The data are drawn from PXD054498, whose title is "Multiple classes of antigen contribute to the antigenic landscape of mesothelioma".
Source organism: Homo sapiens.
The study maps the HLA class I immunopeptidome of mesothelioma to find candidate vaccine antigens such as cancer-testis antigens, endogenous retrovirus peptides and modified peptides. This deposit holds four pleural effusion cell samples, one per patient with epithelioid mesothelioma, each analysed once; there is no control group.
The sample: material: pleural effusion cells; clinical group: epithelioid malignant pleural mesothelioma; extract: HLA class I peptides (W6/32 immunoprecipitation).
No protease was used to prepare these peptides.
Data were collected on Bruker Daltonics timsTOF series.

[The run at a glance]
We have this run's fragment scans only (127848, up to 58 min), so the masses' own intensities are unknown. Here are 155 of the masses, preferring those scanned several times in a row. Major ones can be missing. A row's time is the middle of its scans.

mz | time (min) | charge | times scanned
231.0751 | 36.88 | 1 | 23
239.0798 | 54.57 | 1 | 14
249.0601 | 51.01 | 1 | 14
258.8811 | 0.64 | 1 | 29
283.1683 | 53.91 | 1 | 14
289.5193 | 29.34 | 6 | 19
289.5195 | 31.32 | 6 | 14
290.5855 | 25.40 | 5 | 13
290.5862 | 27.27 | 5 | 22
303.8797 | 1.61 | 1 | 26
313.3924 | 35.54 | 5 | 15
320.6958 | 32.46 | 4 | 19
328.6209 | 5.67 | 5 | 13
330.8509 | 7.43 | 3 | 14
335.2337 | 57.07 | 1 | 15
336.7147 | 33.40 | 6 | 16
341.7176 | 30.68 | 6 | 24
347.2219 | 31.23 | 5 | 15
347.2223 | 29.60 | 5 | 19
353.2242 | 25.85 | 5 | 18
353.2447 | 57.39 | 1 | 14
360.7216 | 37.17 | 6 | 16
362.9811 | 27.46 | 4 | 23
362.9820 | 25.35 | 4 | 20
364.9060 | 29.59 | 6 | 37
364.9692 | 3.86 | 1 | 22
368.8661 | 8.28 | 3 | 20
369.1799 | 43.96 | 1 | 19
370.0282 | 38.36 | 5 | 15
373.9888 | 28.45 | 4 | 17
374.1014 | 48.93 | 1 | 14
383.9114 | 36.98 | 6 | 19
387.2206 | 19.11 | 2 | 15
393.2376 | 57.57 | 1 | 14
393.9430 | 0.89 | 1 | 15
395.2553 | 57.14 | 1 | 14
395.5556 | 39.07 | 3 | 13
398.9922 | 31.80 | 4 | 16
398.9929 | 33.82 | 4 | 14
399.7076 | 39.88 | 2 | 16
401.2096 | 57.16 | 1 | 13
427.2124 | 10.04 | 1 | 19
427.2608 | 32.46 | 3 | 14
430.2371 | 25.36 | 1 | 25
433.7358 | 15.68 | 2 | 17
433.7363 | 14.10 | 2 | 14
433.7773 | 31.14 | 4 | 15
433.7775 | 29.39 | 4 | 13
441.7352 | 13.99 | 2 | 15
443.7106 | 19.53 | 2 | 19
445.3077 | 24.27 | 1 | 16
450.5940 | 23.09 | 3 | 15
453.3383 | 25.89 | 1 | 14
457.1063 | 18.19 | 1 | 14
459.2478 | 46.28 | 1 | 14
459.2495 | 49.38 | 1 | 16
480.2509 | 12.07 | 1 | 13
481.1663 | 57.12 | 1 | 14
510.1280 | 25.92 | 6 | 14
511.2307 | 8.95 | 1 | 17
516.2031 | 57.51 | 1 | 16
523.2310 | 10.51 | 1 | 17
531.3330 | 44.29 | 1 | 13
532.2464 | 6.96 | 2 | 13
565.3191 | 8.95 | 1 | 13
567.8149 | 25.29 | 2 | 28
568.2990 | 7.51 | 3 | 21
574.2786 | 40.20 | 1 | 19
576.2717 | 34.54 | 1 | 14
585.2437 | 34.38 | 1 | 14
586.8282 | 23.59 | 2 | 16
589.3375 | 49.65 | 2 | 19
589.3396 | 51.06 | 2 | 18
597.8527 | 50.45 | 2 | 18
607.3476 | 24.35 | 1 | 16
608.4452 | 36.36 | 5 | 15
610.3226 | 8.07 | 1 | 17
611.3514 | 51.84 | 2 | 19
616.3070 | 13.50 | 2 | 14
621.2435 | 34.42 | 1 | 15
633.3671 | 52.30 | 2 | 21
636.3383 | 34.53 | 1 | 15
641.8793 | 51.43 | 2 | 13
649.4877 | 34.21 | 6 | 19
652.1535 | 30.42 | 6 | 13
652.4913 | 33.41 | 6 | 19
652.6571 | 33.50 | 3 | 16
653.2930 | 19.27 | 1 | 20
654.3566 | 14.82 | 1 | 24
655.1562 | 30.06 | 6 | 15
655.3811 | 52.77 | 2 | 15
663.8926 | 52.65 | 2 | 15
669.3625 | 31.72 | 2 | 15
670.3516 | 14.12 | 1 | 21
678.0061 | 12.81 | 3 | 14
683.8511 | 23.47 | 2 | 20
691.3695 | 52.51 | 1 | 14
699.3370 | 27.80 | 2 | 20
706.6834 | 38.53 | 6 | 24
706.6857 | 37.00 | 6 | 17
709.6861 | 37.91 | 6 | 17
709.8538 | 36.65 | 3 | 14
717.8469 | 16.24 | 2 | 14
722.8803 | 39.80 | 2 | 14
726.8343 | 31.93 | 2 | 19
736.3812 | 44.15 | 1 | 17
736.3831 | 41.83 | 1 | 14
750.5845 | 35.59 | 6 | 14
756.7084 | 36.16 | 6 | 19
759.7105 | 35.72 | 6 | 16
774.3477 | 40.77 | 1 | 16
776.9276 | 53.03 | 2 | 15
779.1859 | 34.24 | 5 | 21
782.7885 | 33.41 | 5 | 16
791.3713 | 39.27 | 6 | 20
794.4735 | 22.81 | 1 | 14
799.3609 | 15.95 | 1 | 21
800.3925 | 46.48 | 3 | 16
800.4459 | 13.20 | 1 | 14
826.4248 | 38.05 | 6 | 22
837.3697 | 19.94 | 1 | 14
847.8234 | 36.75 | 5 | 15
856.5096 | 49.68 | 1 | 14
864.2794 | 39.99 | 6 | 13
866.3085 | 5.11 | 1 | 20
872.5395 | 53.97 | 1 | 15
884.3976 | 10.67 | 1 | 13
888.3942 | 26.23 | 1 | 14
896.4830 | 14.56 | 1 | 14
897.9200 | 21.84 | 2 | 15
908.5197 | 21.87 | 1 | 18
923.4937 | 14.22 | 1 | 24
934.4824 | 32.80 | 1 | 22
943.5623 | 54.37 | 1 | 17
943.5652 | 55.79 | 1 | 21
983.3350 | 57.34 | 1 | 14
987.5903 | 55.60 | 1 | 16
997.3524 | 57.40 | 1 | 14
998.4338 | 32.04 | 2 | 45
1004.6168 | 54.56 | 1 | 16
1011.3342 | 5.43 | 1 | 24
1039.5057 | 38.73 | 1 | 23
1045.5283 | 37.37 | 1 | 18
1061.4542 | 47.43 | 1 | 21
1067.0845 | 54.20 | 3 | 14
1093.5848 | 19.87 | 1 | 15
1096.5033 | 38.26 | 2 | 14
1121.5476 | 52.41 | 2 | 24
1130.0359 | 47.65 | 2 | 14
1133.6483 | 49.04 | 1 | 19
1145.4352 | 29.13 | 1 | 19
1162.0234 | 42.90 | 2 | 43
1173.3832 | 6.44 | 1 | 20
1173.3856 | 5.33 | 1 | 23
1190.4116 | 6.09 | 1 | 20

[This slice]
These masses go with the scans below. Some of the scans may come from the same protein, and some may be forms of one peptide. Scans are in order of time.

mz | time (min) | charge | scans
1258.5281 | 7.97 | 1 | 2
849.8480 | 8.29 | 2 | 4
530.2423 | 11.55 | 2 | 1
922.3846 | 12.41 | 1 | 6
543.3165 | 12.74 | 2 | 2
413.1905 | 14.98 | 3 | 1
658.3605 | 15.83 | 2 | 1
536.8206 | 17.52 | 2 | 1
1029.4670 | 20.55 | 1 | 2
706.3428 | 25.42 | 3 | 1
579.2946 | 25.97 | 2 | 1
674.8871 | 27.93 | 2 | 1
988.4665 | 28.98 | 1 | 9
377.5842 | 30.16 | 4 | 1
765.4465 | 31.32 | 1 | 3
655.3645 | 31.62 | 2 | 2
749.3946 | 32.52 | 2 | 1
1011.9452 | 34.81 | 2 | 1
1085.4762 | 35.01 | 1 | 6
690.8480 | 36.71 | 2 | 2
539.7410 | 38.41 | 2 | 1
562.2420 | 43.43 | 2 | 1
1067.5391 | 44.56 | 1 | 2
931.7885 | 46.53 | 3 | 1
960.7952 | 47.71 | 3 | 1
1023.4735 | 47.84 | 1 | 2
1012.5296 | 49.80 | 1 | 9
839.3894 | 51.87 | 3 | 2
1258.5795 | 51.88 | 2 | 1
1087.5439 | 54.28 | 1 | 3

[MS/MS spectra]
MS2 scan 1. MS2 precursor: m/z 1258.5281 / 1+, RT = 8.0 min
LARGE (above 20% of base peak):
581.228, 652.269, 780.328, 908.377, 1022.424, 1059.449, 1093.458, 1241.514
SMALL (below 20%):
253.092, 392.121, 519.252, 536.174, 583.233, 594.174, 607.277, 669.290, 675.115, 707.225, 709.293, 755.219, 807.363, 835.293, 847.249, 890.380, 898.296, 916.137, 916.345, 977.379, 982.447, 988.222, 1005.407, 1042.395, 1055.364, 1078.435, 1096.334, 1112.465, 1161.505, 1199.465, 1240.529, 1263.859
Likeliest peptide: AQHDEAQQNAF, probability 0.99
From: Immunoglobulin G-binding protein A (spa, P38507, Staphylococcus aureus), a common contaminant
Peaks accounted for: 253.092 [int HD], 581.228 [b5+], 607.277 [y5+], 652.269 [b6+], 780.328 [b7+], 807.363 [y7+], 890.380 [b8-H2O+], 908.377 [b8+], 1005.407 [b9-NH3+], 1022.424 [b9+], 1042.395 [y9-NH3+], 1059.449 [y9+], 1093.458 [b10+], 1240.529 [precursor-H2O+], 1241.514 [precursor-NH3+]

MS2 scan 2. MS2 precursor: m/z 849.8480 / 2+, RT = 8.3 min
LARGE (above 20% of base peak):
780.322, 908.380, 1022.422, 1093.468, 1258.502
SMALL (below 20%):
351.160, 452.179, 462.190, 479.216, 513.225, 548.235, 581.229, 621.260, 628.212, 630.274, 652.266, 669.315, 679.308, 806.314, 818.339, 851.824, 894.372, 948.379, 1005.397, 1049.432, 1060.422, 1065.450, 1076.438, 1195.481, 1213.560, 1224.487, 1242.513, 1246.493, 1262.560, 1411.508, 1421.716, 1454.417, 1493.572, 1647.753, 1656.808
Likeliest peptide: unidentified

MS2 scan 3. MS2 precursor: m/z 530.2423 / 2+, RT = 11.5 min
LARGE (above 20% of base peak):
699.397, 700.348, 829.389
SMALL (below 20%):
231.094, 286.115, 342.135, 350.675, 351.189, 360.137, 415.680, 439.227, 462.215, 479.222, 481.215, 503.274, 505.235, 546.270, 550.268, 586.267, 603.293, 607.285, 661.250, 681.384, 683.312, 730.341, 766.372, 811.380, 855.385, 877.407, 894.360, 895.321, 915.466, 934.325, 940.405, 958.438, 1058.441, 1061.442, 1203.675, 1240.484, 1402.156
Likeliest peptide: TEEPGQRGW, probability 0.99
From: Zinc finger and SCAN domain-containing protein 29 (ZSCAN29, Q8IWY8)
Peaks accounted for: 231.094 [b2+], 350.675 [y6++], 360.137 [b3+], 546.270 [y4+], 586.267 [y5-NH3+], 603.293 [y5+], 683.312 [y6-NH3+], 700.348 [y6+], 811.380 [y7-H2O+], 829.389 [y7+], 855.385 [b8+], 940.405 [y8-H2O+], 958.438 [y8+]

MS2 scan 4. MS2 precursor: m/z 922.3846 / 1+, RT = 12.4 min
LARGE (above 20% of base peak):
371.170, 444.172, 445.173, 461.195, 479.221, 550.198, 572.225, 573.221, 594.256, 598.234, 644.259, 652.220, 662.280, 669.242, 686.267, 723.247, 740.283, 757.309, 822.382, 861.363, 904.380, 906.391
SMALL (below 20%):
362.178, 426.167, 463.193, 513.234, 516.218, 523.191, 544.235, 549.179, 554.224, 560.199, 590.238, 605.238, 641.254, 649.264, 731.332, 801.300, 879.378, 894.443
Relative to scan 1, the neutral mass is about 336.14 Da lighter. Moved by the same mass: that scan's b8+ to 572.225 (b5+ here), b9+ to 686.267 (b6+ here), b10+ to 757.309 (b7+ here).
Likeliest peptide: DEAQQNAF, probability 0.99
From: Immunoglobulin G-binding protein A (spa, P38507, Staphylococcus aureus), a common contaminant
Peaks accounted for: 371.170 [int QQN], 444.172 [b4+], 479.221 [y4+], 544.235 [a5+], 554.224 [b5-H2O+], 572.225 [b5+], 573.221 [b5+ 13C], 669.242 [b6-NH3+], 686.267 [b6+], 740.283 [b7-NH3+], 757.309 [b7+], 904.380 [precursor-H2O+]

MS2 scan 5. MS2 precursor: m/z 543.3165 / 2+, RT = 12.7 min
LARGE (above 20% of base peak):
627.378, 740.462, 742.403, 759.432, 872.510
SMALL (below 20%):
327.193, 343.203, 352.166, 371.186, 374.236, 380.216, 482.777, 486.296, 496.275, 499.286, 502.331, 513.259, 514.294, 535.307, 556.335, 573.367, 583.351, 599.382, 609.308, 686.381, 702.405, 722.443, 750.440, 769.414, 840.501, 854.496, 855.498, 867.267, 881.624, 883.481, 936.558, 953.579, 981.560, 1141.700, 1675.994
Likeliest peptide: NVLGEAKKLN, probability 0.99
From: Immunoglobulin G-binding protein A (spa, P38507, Staphylococcus aureus), a common contaminant
Peaks accounted for: 327.193 [b3+], 343.203 [y6-NH3++], 371.186 [int LGEA], 374.236 [y3+], 380.216 [y7++], 486.296 [y9++], 502.331 [y4+], 513.259 [b5+], 556.335 [y5-NH3+], 573.367 [y5+], 702.405 [y6+], 742.403 [y7-NH3+], 759.432 [y7+], 840.501 [b8+], 854.496 [y8-H2O+], 855.498 [y8-NH3+], 872.510 [y8+], 936.558 [b9-NH3+], 953.579 [b9+]

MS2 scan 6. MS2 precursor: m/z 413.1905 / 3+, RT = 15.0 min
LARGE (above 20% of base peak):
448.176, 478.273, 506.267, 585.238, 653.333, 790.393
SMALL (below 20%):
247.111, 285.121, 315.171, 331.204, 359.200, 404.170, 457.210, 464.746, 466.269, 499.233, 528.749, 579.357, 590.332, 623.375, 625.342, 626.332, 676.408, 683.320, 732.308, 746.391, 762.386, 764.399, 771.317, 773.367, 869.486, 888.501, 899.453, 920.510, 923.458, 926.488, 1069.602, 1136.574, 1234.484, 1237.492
Likeliest peptide: RTTFFHHEY, probability 0.99
From: Coatomer subunit alpha (COPA, P53621)
Peaks accounted for: 331.204 [a3+], 359.200 [b3+], 404.170 [int HHE], 448.176 [y3+], 478.273 [a4+], 506.267 [b4+], 528.749 [b8++], 585.238 [y4+], 625.342 [a5+], 653.333 [b5+], 732.308 [y5+], 762.386 [a6+], 773.367 [b6-NH3+], 790.393 [b6+]

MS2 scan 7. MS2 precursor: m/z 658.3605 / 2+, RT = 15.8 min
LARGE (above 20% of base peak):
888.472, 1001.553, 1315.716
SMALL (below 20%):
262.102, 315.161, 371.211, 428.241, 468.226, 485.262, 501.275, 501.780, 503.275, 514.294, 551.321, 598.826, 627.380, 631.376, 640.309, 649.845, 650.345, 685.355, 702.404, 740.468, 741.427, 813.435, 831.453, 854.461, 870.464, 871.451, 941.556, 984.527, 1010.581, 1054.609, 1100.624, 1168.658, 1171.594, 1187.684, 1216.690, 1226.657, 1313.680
Likeliest peptide: TNVLGEAKKLNE, probability 0.99
From: Immunoglobulin G-binding protein A (spa, P38507, Staphylococcus aureus), a common contaminant
Peaks accounted for: 262.102 [y2+], 315.161 [b3+], 428.241 [b4+], 468.226 [b5-NH3+], 485.262 [b5+], 501.275 [y9++], 503.275 [y4+], 598.826 [y11-H2O++], 631.376 [y5+], 649.845 [precursor-NH3++], 685.355 [b7+], 702.404 [y6+], 813.435 [b8+], 831.453 [y7+], 870.464 [y8-H2O+], 871.451 [y8-NH3+], 888.472 [y8+], 941.556 [b9+], 984.527 [y9-NH3+], 1001.553 [y9+], 1054.609 [b10+], 1100.624 [y10+], 1168.658 [b11+], 1315.716 [precursor+]

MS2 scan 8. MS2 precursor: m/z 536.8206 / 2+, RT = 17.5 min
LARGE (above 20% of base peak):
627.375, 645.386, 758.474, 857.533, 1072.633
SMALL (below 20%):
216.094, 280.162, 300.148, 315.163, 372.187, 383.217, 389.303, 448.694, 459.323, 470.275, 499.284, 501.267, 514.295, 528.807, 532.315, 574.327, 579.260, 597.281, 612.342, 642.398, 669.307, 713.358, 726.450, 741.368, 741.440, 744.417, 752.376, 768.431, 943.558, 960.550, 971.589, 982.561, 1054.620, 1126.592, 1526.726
Relative to scan 7, the neutral mass is about 243.08 Da lighter. Shared peaks include scan 7's b3+. Moved by the same mass: scan 7's y6+ to 459.323 (y4+ here), y8+ to 645.386 (y6+ here), y9+ to 758.474 (y7+ here), y10+ to 857.533 (y8+ here).
Likeliest peptide: TNVLGEAKKL, probability 0.95
From: Immunoglobulin G-binding protein A (spa, P38507, Staphylococcus aureus), a common contaminant
Peaks accounted for: 216.094 [b2+], 300.148 [int LGE], 315.163 [b3+], 459.323 [y4+], 597.281 [b6-NH3+], 627.375 [y6-H2O+], 645.386 [y6+], 741.440 [y7-NH3+], 758.474 [y7+], 857.533 [y8+], 971.589 [y9+], 1072.633 [precursor+]

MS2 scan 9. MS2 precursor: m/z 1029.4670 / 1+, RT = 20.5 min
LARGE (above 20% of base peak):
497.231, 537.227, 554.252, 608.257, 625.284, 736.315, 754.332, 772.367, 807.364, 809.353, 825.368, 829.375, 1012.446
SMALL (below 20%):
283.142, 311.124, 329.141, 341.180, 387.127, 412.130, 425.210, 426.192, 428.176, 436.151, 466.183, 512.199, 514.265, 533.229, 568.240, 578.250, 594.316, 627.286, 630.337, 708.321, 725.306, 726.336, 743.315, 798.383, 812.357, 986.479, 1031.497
Likeliest peptide: AEGPAAQEAW, probability 0.90
From: Sesquipedalian-2 (PHETA2, Q6ICB4)
Peaks accounted for: 329.141 [int AQE], 426.192 [b5+], 497.231 [b6+], 533.229 [y4+], 608.257 [b7-NH3+], 625.284 [b7+], 726.336 [a8+], 736.315 [b8-H2O+], 754.332 [b8+], 772.367 [y7+], 807.364 [b9-H2O+], 812.357 [y8-NH3+], 825.368 [b9+], 829.375 [y8+], 1012.446 [precursor-NH3+]

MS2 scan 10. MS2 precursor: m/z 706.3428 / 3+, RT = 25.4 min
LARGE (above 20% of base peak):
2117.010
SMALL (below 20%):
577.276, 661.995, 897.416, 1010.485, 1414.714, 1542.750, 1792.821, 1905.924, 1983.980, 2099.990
Likeliest peptide: PNLNEEQRNGFIQSLKDD, probability 0.90
From: Immunoglobulin G-binding protein A (spa, P38507, Staphylococcus aureus), a common contaminant
Peaks accounted for: 577.276 [y5+], 1010.485 [y17++], 1792.821 [y15+], 1905.924 [y16+], 1983.980 [b17+], 2117.010 [precursor+]

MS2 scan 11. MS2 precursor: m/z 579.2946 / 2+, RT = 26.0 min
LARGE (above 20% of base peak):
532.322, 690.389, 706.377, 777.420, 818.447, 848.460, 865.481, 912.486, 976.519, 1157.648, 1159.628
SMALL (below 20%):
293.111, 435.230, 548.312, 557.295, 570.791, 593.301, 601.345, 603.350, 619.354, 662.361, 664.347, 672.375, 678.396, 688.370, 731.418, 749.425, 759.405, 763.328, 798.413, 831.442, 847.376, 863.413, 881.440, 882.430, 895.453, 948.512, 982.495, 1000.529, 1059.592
Likeliest peptide: GTSPLHLAAQY, probability 0.99
From: GA-binding protein subunit beta-1 (GABPB1, Q06547) (or a close relative)
Peaks accounted for: 293.111 [y2-NH3+], 435.230 [int SPLH], 532.322 [int PLHLA], 570.791 [precursor-NH3++], 593.301 [b6+], 603.350 [int PLHLAA], 678.396 [a7+], 688.370 [b7-H2O+], 706.377 [b7+], 749.425 [a8+], 759.405 [b8-H2O+], 777.420 [b8+], 798.413 [y7-NH3+], 848.460 [b9+], 895.453 [y8-NH3+], 912.486 [y8+], 948.512 [a10+], 976.519 [b10+], 982.495 [y9-NH3+]

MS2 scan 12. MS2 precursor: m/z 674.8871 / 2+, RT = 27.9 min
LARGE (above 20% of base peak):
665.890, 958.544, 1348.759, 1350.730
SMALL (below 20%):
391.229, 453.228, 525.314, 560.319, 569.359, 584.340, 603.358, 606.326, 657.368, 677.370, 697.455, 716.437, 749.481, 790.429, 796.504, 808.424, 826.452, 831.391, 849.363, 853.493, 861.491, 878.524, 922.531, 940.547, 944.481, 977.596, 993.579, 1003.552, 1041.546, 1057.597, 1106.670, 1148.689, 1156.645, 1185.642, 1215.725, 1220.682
Likeliest peptide: KYVPAIAHLIHS, probability 0.99
From: Probable serine carboxypeptidase CPVL (CPVL, Q9H3G5)
Peaks accounted for: 391.229 [b3+], 603.358 [int PAIAHL], 606.326 [y5+], 665.890 [precursor-H2O++], 677.370 [y6+], 790.429 [y7+], 861.491 [y8+], 940.547 [y9-H2O+], 958.544 [y9+], 993.579 [b9+], 1057.597 [y10+], 1106.670 [b10+], 1220.682 [y11+], 1348.759 [precursor+]
Looks chimeric with: QEIVEKVIKVY (2+, m/z 674.39): 749.481 [y6+], 826.452 [b7+], 878.524 [y7+], 977.596 [y8+]

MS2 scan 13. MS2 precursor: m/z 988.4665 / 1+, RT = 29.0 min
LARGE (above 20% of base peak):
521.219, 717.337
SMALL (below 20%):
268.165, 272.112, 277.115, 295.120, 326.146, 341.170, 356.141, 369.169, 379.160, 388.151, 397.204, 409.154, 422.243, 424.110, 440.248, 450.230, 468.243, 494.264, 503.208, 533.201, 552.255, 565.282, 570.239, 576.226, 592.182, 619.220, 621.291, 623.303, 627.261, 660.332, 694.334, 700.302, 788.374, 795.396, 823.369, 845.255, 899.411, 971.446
Likeliest peptide: AEAPVPEEF, probability 0.90
From: Sesquipedalian-2 (PHETA2, Q6ICB4)
Peaks accounted for: 268.165 [int APV], 272.112 [b3+], 277.115 [y2-H2O+], 295.120 [y2+], 356.141 [int PEE], 369.169 [b4+], 397.204 [int EAPV], 440.248 [a5+], 450.230 [b5-H2O+], 468.243 [b5+], 503.208 [y4-H2O+], 521.219 [y4+], 552.255 [int PVPEE], 565.282 [b6+], 694.334 [b7+], 717.337 [y6+], 788.374 [y7+], 823.369 [b8+], 899.411 [y8-H2O+], 971.446 [precursor-NH3+]

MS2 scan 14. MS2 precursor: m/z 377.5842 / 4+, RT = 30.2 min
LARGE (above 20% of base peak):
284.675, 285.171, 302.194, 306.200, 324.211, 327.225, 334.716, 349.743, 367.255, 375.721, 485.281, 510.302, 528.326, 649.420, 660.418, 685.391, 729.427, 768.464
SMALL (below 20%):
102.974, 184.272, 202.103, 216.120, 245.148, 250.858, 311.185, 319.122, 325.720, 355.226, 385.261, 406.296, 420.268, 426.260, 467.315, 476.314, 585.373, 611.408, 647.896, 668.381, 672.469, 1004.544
Likeliest peptide: unidentified

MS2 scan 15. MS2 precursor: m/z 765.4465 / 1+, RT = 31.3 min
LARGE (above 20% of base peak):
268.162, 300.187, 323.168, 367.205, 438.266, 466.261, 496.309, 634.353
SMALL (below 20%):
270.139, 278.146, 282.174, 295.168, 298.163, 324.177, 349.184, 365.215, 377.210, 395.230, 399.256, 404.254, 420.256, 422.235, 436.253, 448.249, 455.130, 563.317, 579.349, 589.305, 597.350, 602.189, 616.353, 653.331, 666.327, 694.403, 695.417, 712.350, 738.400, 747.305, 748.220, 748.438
Likeliest peptide: APTPVPAL, probability 0.99
From: UV excision repair protein RAD23 homolog B (RAD23B, P54727)
Peaks accounted for: 268.162 [int VPA], 270.139 [b3+], 282.174 [y3-H2O+], 300.187 [y3+], 349.184 [b4-H2O+], 365.215 [int PVPA], 367.205 [b4+], 395.230 [int PTPV], 399.256 [y4+], 438.266 [a5+], 448.249 [b5-H2O+], 466.261 [b5+], 496.309 [y5+], 563.317 [b6+], 579.349 [y6-H2O+], 597.350 [y6+], 616.353 [b7-H2O+], 634.353 [b7+], 694.403 [y7+], 695.417 [y7+ 13C], 748.438 [precursor-NH3+]

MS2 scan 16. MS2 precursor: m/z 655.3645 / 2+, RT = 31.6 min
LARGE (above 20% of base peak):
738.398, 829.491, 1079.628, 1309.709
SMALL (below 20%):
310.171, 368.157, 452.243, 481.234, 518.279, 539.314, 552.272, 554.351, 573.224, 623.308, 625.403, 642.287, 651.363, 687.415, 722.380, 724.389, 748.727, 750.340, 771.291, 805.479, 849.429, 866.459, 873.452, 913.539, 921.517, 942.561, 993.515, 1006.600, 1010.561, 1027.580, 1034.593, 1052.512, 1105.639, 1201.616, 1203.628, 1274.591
Likeliest peptide: TEHLAAVKAIAW, probability 0.99
From: Fizzy-related protein homolog (FZR1, Q9UM11)
Peaks accounted for: 368.157 [b3+], 452.243 [b9-H2O++], 481.234 [b4+], 552.272 [b5+], 623.308 [b6+], 687.415 [y6+], 722.380 [b7+], 829.491 [y8+], 921.517 [b9+], 942.561 [y9+], 1006.600 [a10+], 1034.593 [b10+], 1079.628 [y10+], 1105.639 [b11+], 1309.709 [precursor+]

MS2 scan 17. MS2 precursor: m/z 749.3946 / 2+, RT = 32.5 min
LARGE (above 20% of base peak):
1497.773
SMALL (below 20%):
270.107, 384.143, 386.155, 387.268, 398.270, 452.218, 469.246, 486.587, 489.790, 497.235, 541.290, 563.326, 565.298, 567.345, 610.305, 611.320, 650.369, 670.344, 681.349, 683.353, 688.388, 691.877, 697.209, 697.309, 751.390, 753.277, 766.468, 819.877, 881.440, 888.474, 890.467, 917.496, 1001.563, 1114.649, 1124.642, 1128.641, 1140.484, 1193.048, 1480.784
Likeliest peptide: [Gln->pyro-Glu]-QSANLLAEAKKLND, probability 0.99
From: Immunoglobulin G-binding protein A (spa, P38507, Staphylococcus aureus), a common contaminant
Peaks accounted for: 270.107 [b3+], 384.143 [b4+], 497.235 [b5+], 610.305 [b6+], 650.369 [y12++], 681.349 [b7+], 688.388 [y6+], 881.440 [b9+], 888.474 [y8+], 1001.563 [y9+], 1114.649 [y10+], 1497.773 [precursor+]

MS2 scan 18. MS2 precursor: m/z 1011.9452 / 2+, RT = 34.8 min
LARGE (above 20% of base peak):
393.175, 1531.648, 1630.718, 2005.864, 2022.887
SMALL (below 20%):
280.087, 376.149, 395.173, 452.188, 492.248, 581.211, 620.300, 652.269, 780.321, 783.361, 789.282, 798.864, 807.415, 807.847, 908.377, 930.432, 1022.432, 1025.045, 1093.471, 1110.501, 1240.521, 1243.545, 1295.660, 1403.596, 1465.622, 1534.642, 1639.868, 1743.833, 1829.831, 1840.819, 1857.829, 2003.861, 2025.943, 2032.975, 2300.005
Against scan 1, this peptide measures about 764.36 Da heavier. Recurring here: scan 1's b6+, b7+, b8+, b9+ and b10+.
Likeliest peptide: AQHDEAQQNAFYQVLNM[Oxidation], probability 0.99
From: Immunoglobulin G-binding protein A (spa, P38507, Staphylococcus aureus), a common contaminant
Peaks accounted for: 280.087 [y2+], 376.149 [y3-NH3+], 393.175 [y3+], 452.188 [b4+], 492.248 [y4+], 581.211 [b5+], 620.300 [y5+], 652.269 [b6+], 780.321 [b7+], 783.361 [y6+], 908.377 [b8+], 930.432 [y7+], 1022.432 [b9+], 1093.471 [b10+], 1240.521 [b11+], 1243.545 [y10+], 1403.596 [b12+], 1531.648 [b13+], 1630.718 [b14+], 1743.833 [b15+], 1829.831 [a16+], 1840.819 [b16-NH3+], 1857.829 [b16+], 2022.887 [precursor+]

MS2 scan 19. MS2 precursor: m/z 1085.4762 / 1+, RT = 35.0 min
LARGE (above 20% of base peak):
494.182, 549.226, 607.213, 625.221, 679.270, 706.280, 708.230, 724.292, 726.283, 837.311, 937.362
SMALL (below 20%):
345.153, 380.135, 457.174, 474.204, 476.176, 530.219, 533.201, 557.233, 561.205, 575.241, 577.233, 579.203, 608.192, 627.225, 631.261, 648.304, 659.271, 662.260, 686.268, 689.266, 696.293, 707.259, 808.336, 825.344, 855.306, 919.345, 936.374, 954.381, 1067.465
Likeliest peptide: SYENMVTEI, probability 0.99
From: UV excision repair protein RAD23 homolog B (RAD23B, P54727)
Peaks accounted for: 345.153 [int NMV], 380.135 [b3+], 474.204 [int ENMV], 476.176 [b4-H2O+], 494.182 [b4+], 607.213 [b5-H2O+], 608.192 [b5-NH3+], 625.221 [b5+], 696.293 [a6+], 706.280 [b6-H2O+], 707.259 [b6-NH3+], 724.292 [b6+], 825.344 [b7+], 936.374 [b8-H2O+], 937.362 [b8-NH3+], 954.381 [b8+], 1067.465 [precursor-H2O+]

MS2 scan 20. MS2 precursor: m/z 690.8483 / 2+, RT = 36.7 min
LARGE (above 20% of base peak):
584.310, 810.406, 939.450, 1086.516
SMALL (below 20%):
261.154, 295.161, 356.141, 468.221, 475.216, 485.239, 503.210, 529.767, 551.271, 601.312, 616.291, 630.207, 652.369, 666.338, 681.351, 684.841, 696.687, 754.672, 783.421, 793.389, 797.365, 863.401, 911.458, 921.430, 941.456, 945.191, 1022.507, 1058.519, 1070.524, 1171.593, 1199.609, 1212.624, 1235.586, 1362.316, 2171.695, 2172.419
Likeliest peptide: RVNDVPEEFLY, probability 0.90
From: Protein transport protein Sec24A (SEC24A, O95486)
Peaks accounted for: 261.154 [int FL], 295.161 [y2+], 356.141 [int PEE], 468.221 [b4-NH3+], 485.239 [b4+], 503.210 [int PEEF], 584.310 [b5+], 616.291 [int PEEFL], 681.351 [b6+], 793.389 [b7-NH3+], 797.365 [y6+], 810.406 [b7+], 911.458 [a8+], 921.430 [b8-H2O+], 939.450 [b8+], 1058.519 [a9+], 1086.516 [b9+], 1171.593 [a10+], 1199.609 [b10+]

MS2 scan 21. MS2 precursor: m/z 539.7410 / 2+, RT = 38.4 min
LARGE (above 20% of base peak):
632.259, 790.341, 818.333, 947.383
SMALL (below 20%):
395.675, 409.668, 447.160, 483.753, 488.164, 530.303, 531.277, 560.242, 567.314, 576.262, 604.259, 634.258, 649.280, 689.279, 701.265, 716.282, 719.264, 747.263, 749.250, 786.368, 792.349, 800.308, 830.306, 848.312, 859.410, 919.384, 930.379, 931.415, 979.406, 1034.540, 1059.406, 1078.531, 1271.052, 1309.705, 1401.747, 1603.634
Likeliest peptide: no reliable match

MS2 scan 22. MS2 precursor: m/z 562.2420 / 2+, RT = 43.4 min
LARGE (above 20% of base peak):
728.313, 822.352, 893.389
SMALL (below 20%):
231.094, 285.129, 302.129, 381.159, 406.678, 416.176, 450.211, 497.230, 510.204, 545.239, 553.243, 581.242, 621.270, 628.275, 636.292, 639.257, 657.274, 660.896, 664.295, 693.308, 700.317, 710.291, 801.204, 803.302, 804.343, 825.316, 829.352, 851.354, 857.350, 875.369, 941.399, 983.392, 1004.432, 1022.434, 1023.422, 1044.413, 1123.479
Likeliest peptide: TEAEGWHFF, probability 0.99
From: Thialysine N-epsilon-acetyltransferase (SAT2, Q96F10)
Peaks accounted for: 231.094 [b2+], 285.129 [int HF], 302.129 [b3+], 381.159 [int GWH], 450.211 [y3+], 510.204 [int EGWH], 553.243 [precursor-H2O++], 636.292 [y4+], 693.308 [y5+], 804.343 [y6-H2O+], 822.352 [y6+], 875.369 [y7-H2O+], 893.389 [y7+], 1004.432 [y8-H2O+], 1022.434 [y8+], 1123.479 [precursor+]

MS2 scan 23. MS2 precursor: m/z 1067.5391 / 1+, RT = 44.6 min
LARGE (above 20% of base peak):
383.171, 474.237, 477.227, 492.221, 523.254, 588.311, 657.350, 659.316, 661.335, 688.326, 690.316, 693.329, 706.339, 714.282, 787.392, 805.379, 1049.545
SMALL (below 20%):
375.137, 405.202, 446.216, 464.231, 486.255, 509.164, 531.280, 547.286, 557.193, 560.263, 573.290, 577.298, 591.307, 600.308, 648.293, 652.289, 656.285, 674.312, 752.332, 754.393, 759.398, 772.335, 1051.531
Likeliest peptide: AEIYQTVML, probability 0.99
From: TGF-beta receptor type-1 (TGFBR1, P36897) (or a close relative)
Peaks accounted for: 405.202 [int IYQ], 477.227 [b4+], 573.290 [y5-H2O+], 591.307 [y5+], 688.326 [b6-H2O+], 706.339 [b6+], 754.393 [y6+], 787.392 [b7-H2O+], 805.379 [b7+], 1049.545 [precursor-H2O+]

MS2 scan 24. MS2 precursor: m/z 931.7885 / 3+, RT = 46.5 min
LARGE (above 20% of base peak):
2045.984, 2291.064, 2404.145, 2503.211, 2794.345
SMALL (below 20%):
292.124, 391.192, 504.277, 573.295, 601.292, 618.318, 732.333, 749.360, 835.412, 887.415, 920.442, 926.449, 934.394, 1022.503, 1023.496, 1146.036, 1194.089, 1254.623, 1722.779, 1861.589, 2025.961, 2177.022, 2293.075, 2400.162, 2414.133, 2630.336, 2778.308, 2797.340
Likeliest peptide: YQVLNMPNLNADQRNGFIQSLKDD, probability 0.90
From: Immunoglobulin G-binding protein A (spa, P38507, Staphylococcus aureus), a common contaminant
Peaks accounted for: 292.124 [b2+], 391.192 [b3+], 504.277 [b4+], 601.292 [b5-NH3+], 618.318 [b5+], 732.333 [b6-NH3+], 749.360 [b6+], 1022.503 [y9+], 2400.162 [b21-NH3+]

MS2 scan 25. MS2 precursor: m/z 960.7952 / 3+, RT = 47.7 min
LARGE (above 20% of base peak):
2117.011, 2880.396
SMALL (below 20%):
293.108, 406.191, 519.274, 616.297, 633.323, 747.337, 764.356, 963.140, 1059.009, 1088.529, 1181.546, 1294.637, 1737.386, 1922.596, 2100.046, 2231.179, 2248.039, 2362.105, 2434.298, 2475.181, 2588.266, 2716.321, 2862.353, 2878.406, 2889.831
Likeliest peptide: YEILNMPNLNEEQRNGFIQSLKDD, probability 0.90
From: Immunoglobulin G-binding protein A (spa, P38507, Staphylococcus aureus), a common contaminant
Peaks accounted for: 293.108 [b2+], 406.191 [b3+], 519.274 [b4+], 616.297 [b5-NH3+], 633.323 [b5+], 747.337 [b6-NH3+], 764.356 [b6+], 1059.009 [y18++], 1088.529 [b9+], 1181.546 [y20++], 1294.637 [y22++], 2117.011 [y18+], 2248.039 [y19+], 2362.105 [y20+], 2475.181 [y21+], 2588.266 [y22+]

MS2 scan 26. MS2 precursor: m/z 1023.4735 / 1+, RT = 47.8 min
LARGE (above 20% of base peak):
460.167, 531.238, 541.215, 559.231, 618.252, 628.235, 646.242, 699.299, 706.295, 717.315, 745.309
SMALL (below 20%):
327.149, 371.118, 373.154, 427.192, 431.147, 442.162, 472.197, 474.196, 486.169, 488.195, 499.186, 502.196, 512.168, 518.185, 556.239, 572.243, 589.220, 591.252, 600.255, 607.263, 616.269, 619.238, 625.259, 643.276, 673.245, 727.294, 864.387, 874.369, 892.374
Likeliest peptide: AWDESGVFI, probability 0.99
From: Coatomer subunit alpha (COPA, P53621)
Peaks accounted for: 431.147 [int WDE], 474.196 [a4+], 502.196 [b4+], 518.185 [int WDES], 589.220 [b5+], 618.252 [a6+], 628.235 [b6-H2O+], 646.242 [b6+], 717.315 [a7+], 727.294 [b7-H2O+], 745.309 [b7+], 864.387 [a8+], 874.369 [b8-H2O+], 892.374 [b8+]

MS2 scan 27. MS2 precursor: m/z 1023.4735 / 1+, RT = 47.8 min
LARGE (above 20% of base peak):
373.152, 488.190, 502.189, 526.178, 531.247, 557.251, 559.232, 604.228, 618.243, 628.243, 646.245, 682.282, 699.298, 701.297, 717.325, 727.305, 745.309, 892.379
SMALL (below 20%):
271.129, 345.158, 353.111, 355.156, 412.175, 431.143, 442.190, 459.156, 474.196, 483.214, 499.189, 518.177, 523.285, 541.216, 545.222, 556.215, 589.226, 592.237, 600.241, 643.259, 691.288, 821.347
The same precursor as scan 26 and at about the same time. The peaks in common include that scan's b4+, b5+, b6+, b7+ and b8+.
Likeliest peptide: AWDESGVFI, probability 0.99
From: Coatomer subunit alpha (COPA, P53621)
Peaks accounted for: 345.158 [a3+], 373.152 [b3+], 474.196 [a4+], 502.189 [b4+], 589.226 [b5+], 618.243 [a6+], 628.243 [b6-H2O+], 646.245 [b6+], 717.325 [a7+], 727.305 [b7-H2O+], 745.309 [b7+], 892.379 [b8+]

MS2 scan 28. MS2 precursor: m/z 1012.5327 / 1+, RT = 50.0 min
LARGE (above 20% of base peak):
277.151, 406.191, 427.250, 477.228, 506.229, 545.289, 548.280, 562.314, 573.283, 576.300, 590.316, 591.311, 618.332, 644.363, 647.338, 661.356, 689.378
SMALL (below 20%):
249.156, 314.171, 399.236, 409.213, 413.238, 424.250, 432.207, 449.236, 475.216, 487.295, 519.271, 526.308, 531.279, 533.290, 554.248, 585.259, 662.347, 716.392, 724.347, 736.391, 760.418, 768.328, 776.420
Likeliest peptide: IYELAVASF, probability 0.99
From: Cytochrome c oxidase subunit 7A2, mitochondrial (COX7A2, P14406)
Peaks accounted for: 249.156 [a2+], 277.151 [b2+], 314.171 [int ELA], 406.191 [b3+], 413.238 [int ELAV], 477.228 [int YELA], 519.271 [b4+], 562.314 [a5+], 590.316 [b5+], 591.311 [b5+ 13C], 689.378 [b6+], 736.391 [y7+], 760.418 [b7+]

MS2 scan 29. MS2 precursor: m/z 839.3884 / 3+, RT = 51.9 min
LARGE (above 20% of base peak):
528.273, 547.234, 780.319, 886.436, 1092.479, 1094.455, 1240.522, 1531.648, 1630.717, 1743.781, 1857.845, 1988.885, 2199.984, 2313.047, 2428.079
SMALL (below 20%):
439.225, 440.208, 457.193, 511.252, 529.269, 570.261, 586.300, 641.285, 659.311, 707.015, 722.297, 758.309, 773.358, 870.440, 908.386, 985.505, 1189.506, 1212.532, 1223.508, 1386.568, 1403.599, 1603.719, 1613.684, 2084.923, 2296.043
Compared with scan 18, the neutral mass is about 493.27 Da heavier. Shared peaks include scan 18's b7+, b8+, b11+, b12+, b13+, b14+ and b16+. Shifted by that mass: scan 18's y2+ to 773.358 (y7+ here), y3+ to 886.436 (y8+ here), y4+ to 985.505 (y9+ here).
Likeliest peptide: AQHDEAQQNAFYQVLNMPNLNA, probability 0.99
From: Immunoglobulin G-binding protein A (spa, P38507, Staphylococcus aureus), a common contaminant
Peaks accounted for: 439.225 [int PNLN], 511.252 [y5-NH3+], 528.273 [y5+], 529.269 [y5+ 13C], 547.234 [b10++], 659.311 [y6+], 773.358 [y7+], 780.319 [b7+], 886.436 [y8+], 908.386 [b8+], 985.505 [y9+], 1212.532 [a11+], 1223.508 [b11-NH3+], 1240.522 [b11+], 1386.568 [b12-NH3+], 1403.599 [b12+], 1531.648 [b13+], 1613.684 [b14-NH3+], 1630.717 [b14+], 1743.781 [b15+], 1857.845 [b16+], 1988.885 [b17+], 2199.984 [b19+], 2296.043 [b20-NH3+], 2313.047 [b20+], 2428.079 [y21-NH3+]

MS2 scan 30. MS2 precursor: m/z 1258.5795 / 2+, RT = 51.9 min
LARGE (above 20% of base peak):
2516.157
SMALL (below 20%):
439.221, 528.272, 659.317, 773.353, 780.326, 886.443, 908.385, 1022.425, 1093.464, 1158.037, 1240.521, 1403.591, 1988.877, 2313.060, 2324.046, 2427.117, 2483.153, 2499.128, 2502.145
Same neutral mass as scan 29, at another charge and at about the same time. The peaks in common include that scan's b11+, b12+, b17+, b20+, y5+, y6+, y7+ and y8+.
Likeliest peptide: AQHDEAQQNAFYQVLNMPNLNA, probability 0.99
From: Immunoglobulin G-binding protein A (spa, P38507, Staphylococcus aureus), a common contaminant
Peaks accounted for: 528.272 [y5+], 659.317 [y6+], 773.353 [y7+], 780.326 [b7+], 886.443 [y8+], 908.385 [b8+], 1022.425 [b9+], 1093.464 [b10+], 1240.521 [b11+], 1403.591 [b12+], 1988.877 [b17+], 2313.060 [b20+], 2427.117 [b21+], 2516.157 [precursor+]

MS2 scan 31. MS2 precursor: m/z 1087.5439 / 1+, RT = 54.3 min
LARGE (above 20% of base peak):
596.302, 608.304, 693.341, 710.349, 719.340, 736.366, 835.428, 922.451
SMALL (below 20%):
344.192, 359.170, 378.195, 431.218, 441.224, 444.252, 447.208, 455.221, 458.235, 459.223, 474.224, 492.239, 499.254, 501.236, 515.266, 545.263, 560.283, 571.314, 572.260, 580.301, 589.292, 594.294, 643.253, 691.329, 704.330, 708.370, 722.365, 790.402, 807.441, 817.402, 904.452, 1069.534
Likeliest peptide: TYINPFVSF, probability 0.99
From: Protein transport protein Sec24A (SEC24A, O95486) (or a close relative)
Peaks accounted for: 344.192 [int PFV], 359.170 [int NPF], 378.195 [b3+], 431.218 [int PFVS], 458.235 [int NPFV], 474.224 [b4-H2O+], 492.239 [b4+], 499.254 [y4+], 572.260 [b5-NH3+], 589.292 [b5+], 596.302 [y5+], 693.341 [y6-NH3+], 708.370 [a6+], 710.349 [y6+], 719.340 [b6-NH3+], 736.366 [b6+], 807.441 [a7+], 817.402 [b7-H2O+], 835.428 [b7+], 904.452 [b8-H2O+], 922.451 [b8+], 1069.534 [precursor-H2O+]

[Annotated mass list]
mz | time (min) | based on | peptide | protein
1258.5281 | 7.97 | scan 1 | AQHDEAQQNAF | spa of Staphylococcus aureus, a contaminant
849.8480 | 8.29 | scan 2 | no label | -
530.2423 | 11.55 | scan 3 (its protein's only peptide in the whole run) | TEEPGQRGW | ZSCAN29 (rests on one peptide)
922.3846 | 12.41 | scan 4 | DEAQQNAF | spa of Staphylococcus aureus, a contaminant
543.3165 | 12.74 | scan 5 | NVLGEAKKLN | spa of Staphylococcus aureus, a contaminant
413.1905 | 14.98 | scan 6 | RTTFFHHEY | COPA
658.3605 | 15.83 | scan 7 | TNVLGEAKKLNE | spa of Staphylococcus aureus, a contaminant
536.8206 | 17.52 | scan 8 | TNVLGEAKKL | spa of Staphylococcus aureus, a contaminant
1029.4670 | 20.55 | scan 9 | AEGPAAQEAW | PHETA2
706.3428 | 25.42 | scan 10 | PNLNEEQRNGFIQSLKDD | spa of Staphylococcus aureus, a contaminant
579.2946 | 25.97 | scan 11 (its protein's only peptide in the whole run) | GTSPLHLAAQY | GABPB1 (or a close relative) (rests on one peptide)
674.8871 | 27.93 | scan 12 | KYVPAIAHLIHS | CPVL
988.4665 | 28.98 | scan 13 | AEAPVPEEF | PHETA2
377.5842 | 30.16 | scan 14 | no label | -
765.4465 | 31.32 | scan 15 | APTPVPAL | RAD23B
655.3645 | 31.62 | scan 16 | TEHLAAVKAIAW | FZR1
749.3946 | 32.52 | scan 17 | [Gln->pyro-Glu]-QSANLLAEAKKLND | spa of Staphylococcus aureus, a contaminant
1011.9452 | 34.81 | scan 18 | AQHDEAQQNAFYQVLNM[Oxidation] | spa of Staphylococcus aureus, a contaminant
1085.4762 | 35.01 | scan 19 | SYENMVTEI | RAD23B
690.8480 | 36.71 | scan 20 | RVNDVPEEFLY | SEC24A
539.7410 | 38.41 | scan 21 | no label | -
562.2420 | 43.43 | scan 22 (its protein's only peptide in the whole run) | TEAEGWHFF | SAT2 (rests on one peptide)
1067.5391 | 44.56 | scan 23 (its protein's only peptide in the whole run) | AEIYQTVML | TGFBR1 (or a close relative) (rests on one peptide)
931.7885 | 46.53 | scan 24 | YQVLNMPNLNADQRNGFIQSLKDD | spa of Staphylococcus aureus, a contaminant
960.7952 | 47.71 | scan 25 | YEILNMPNLNEEQRNGFIQSLKDD | spa of Staphylococcus aureus, a contaminant
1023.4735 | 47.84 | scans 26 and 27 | AWDESGVFI | COPA
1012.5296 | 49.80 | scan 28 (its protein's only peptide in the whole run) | IYELAVASF | COX7A2 (rests on one peptide)
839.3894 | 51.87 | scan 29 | AQHDEAQQNAFYQVLNMPNLNA | spa of Staphylococcus aureus, a contaminant
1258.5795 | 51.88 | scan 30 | AQHDEAQQNAFYQVLNMPNLNA | spa of Staphylococcus aureus, a contaminant
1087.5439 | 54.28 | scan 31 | TYINPFVSF | SEC24A (or a close relative)

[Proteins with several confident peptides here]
- Scans 1, 4, 5, 7, 8, 10, 17, 18, 24, 25, 29 and 30: 11 peptides of Immunoglobulin G-binding protein A (spa, P38507, Staphylococcus aureus), a common contaminant. These scans cover residues 37-71, 109-132, 137-148 and 251-264 of its 508 residues.
- Scans 6, 26 and 27: 2 peptides of Coatomer subunit alpha (COPA, P53621). These scans cover residues 97-105 and 534-542 of its 1224 residues.
- Scans 9 and 13: 2 peptides of Sesquipedalian-2 (PHETA2, Q6ICB4). These scans cover residues 77-85 and 103-112 of its 259 residues.
- Scans 15 and 19: 2 peptides of UV excision repair protein RAD23 homolog B (RAD23B, P54727). These scans cover residues 110-117 and 189-197 of its 409 residues.
- Scans 20 and 31: 2 peptides of Protein transport protein Sec24A (SEC24A, O95486). These scans cover residues 436-444 and 457-467 of its 1093 residues. 1 of the peptides could also come from a close relative.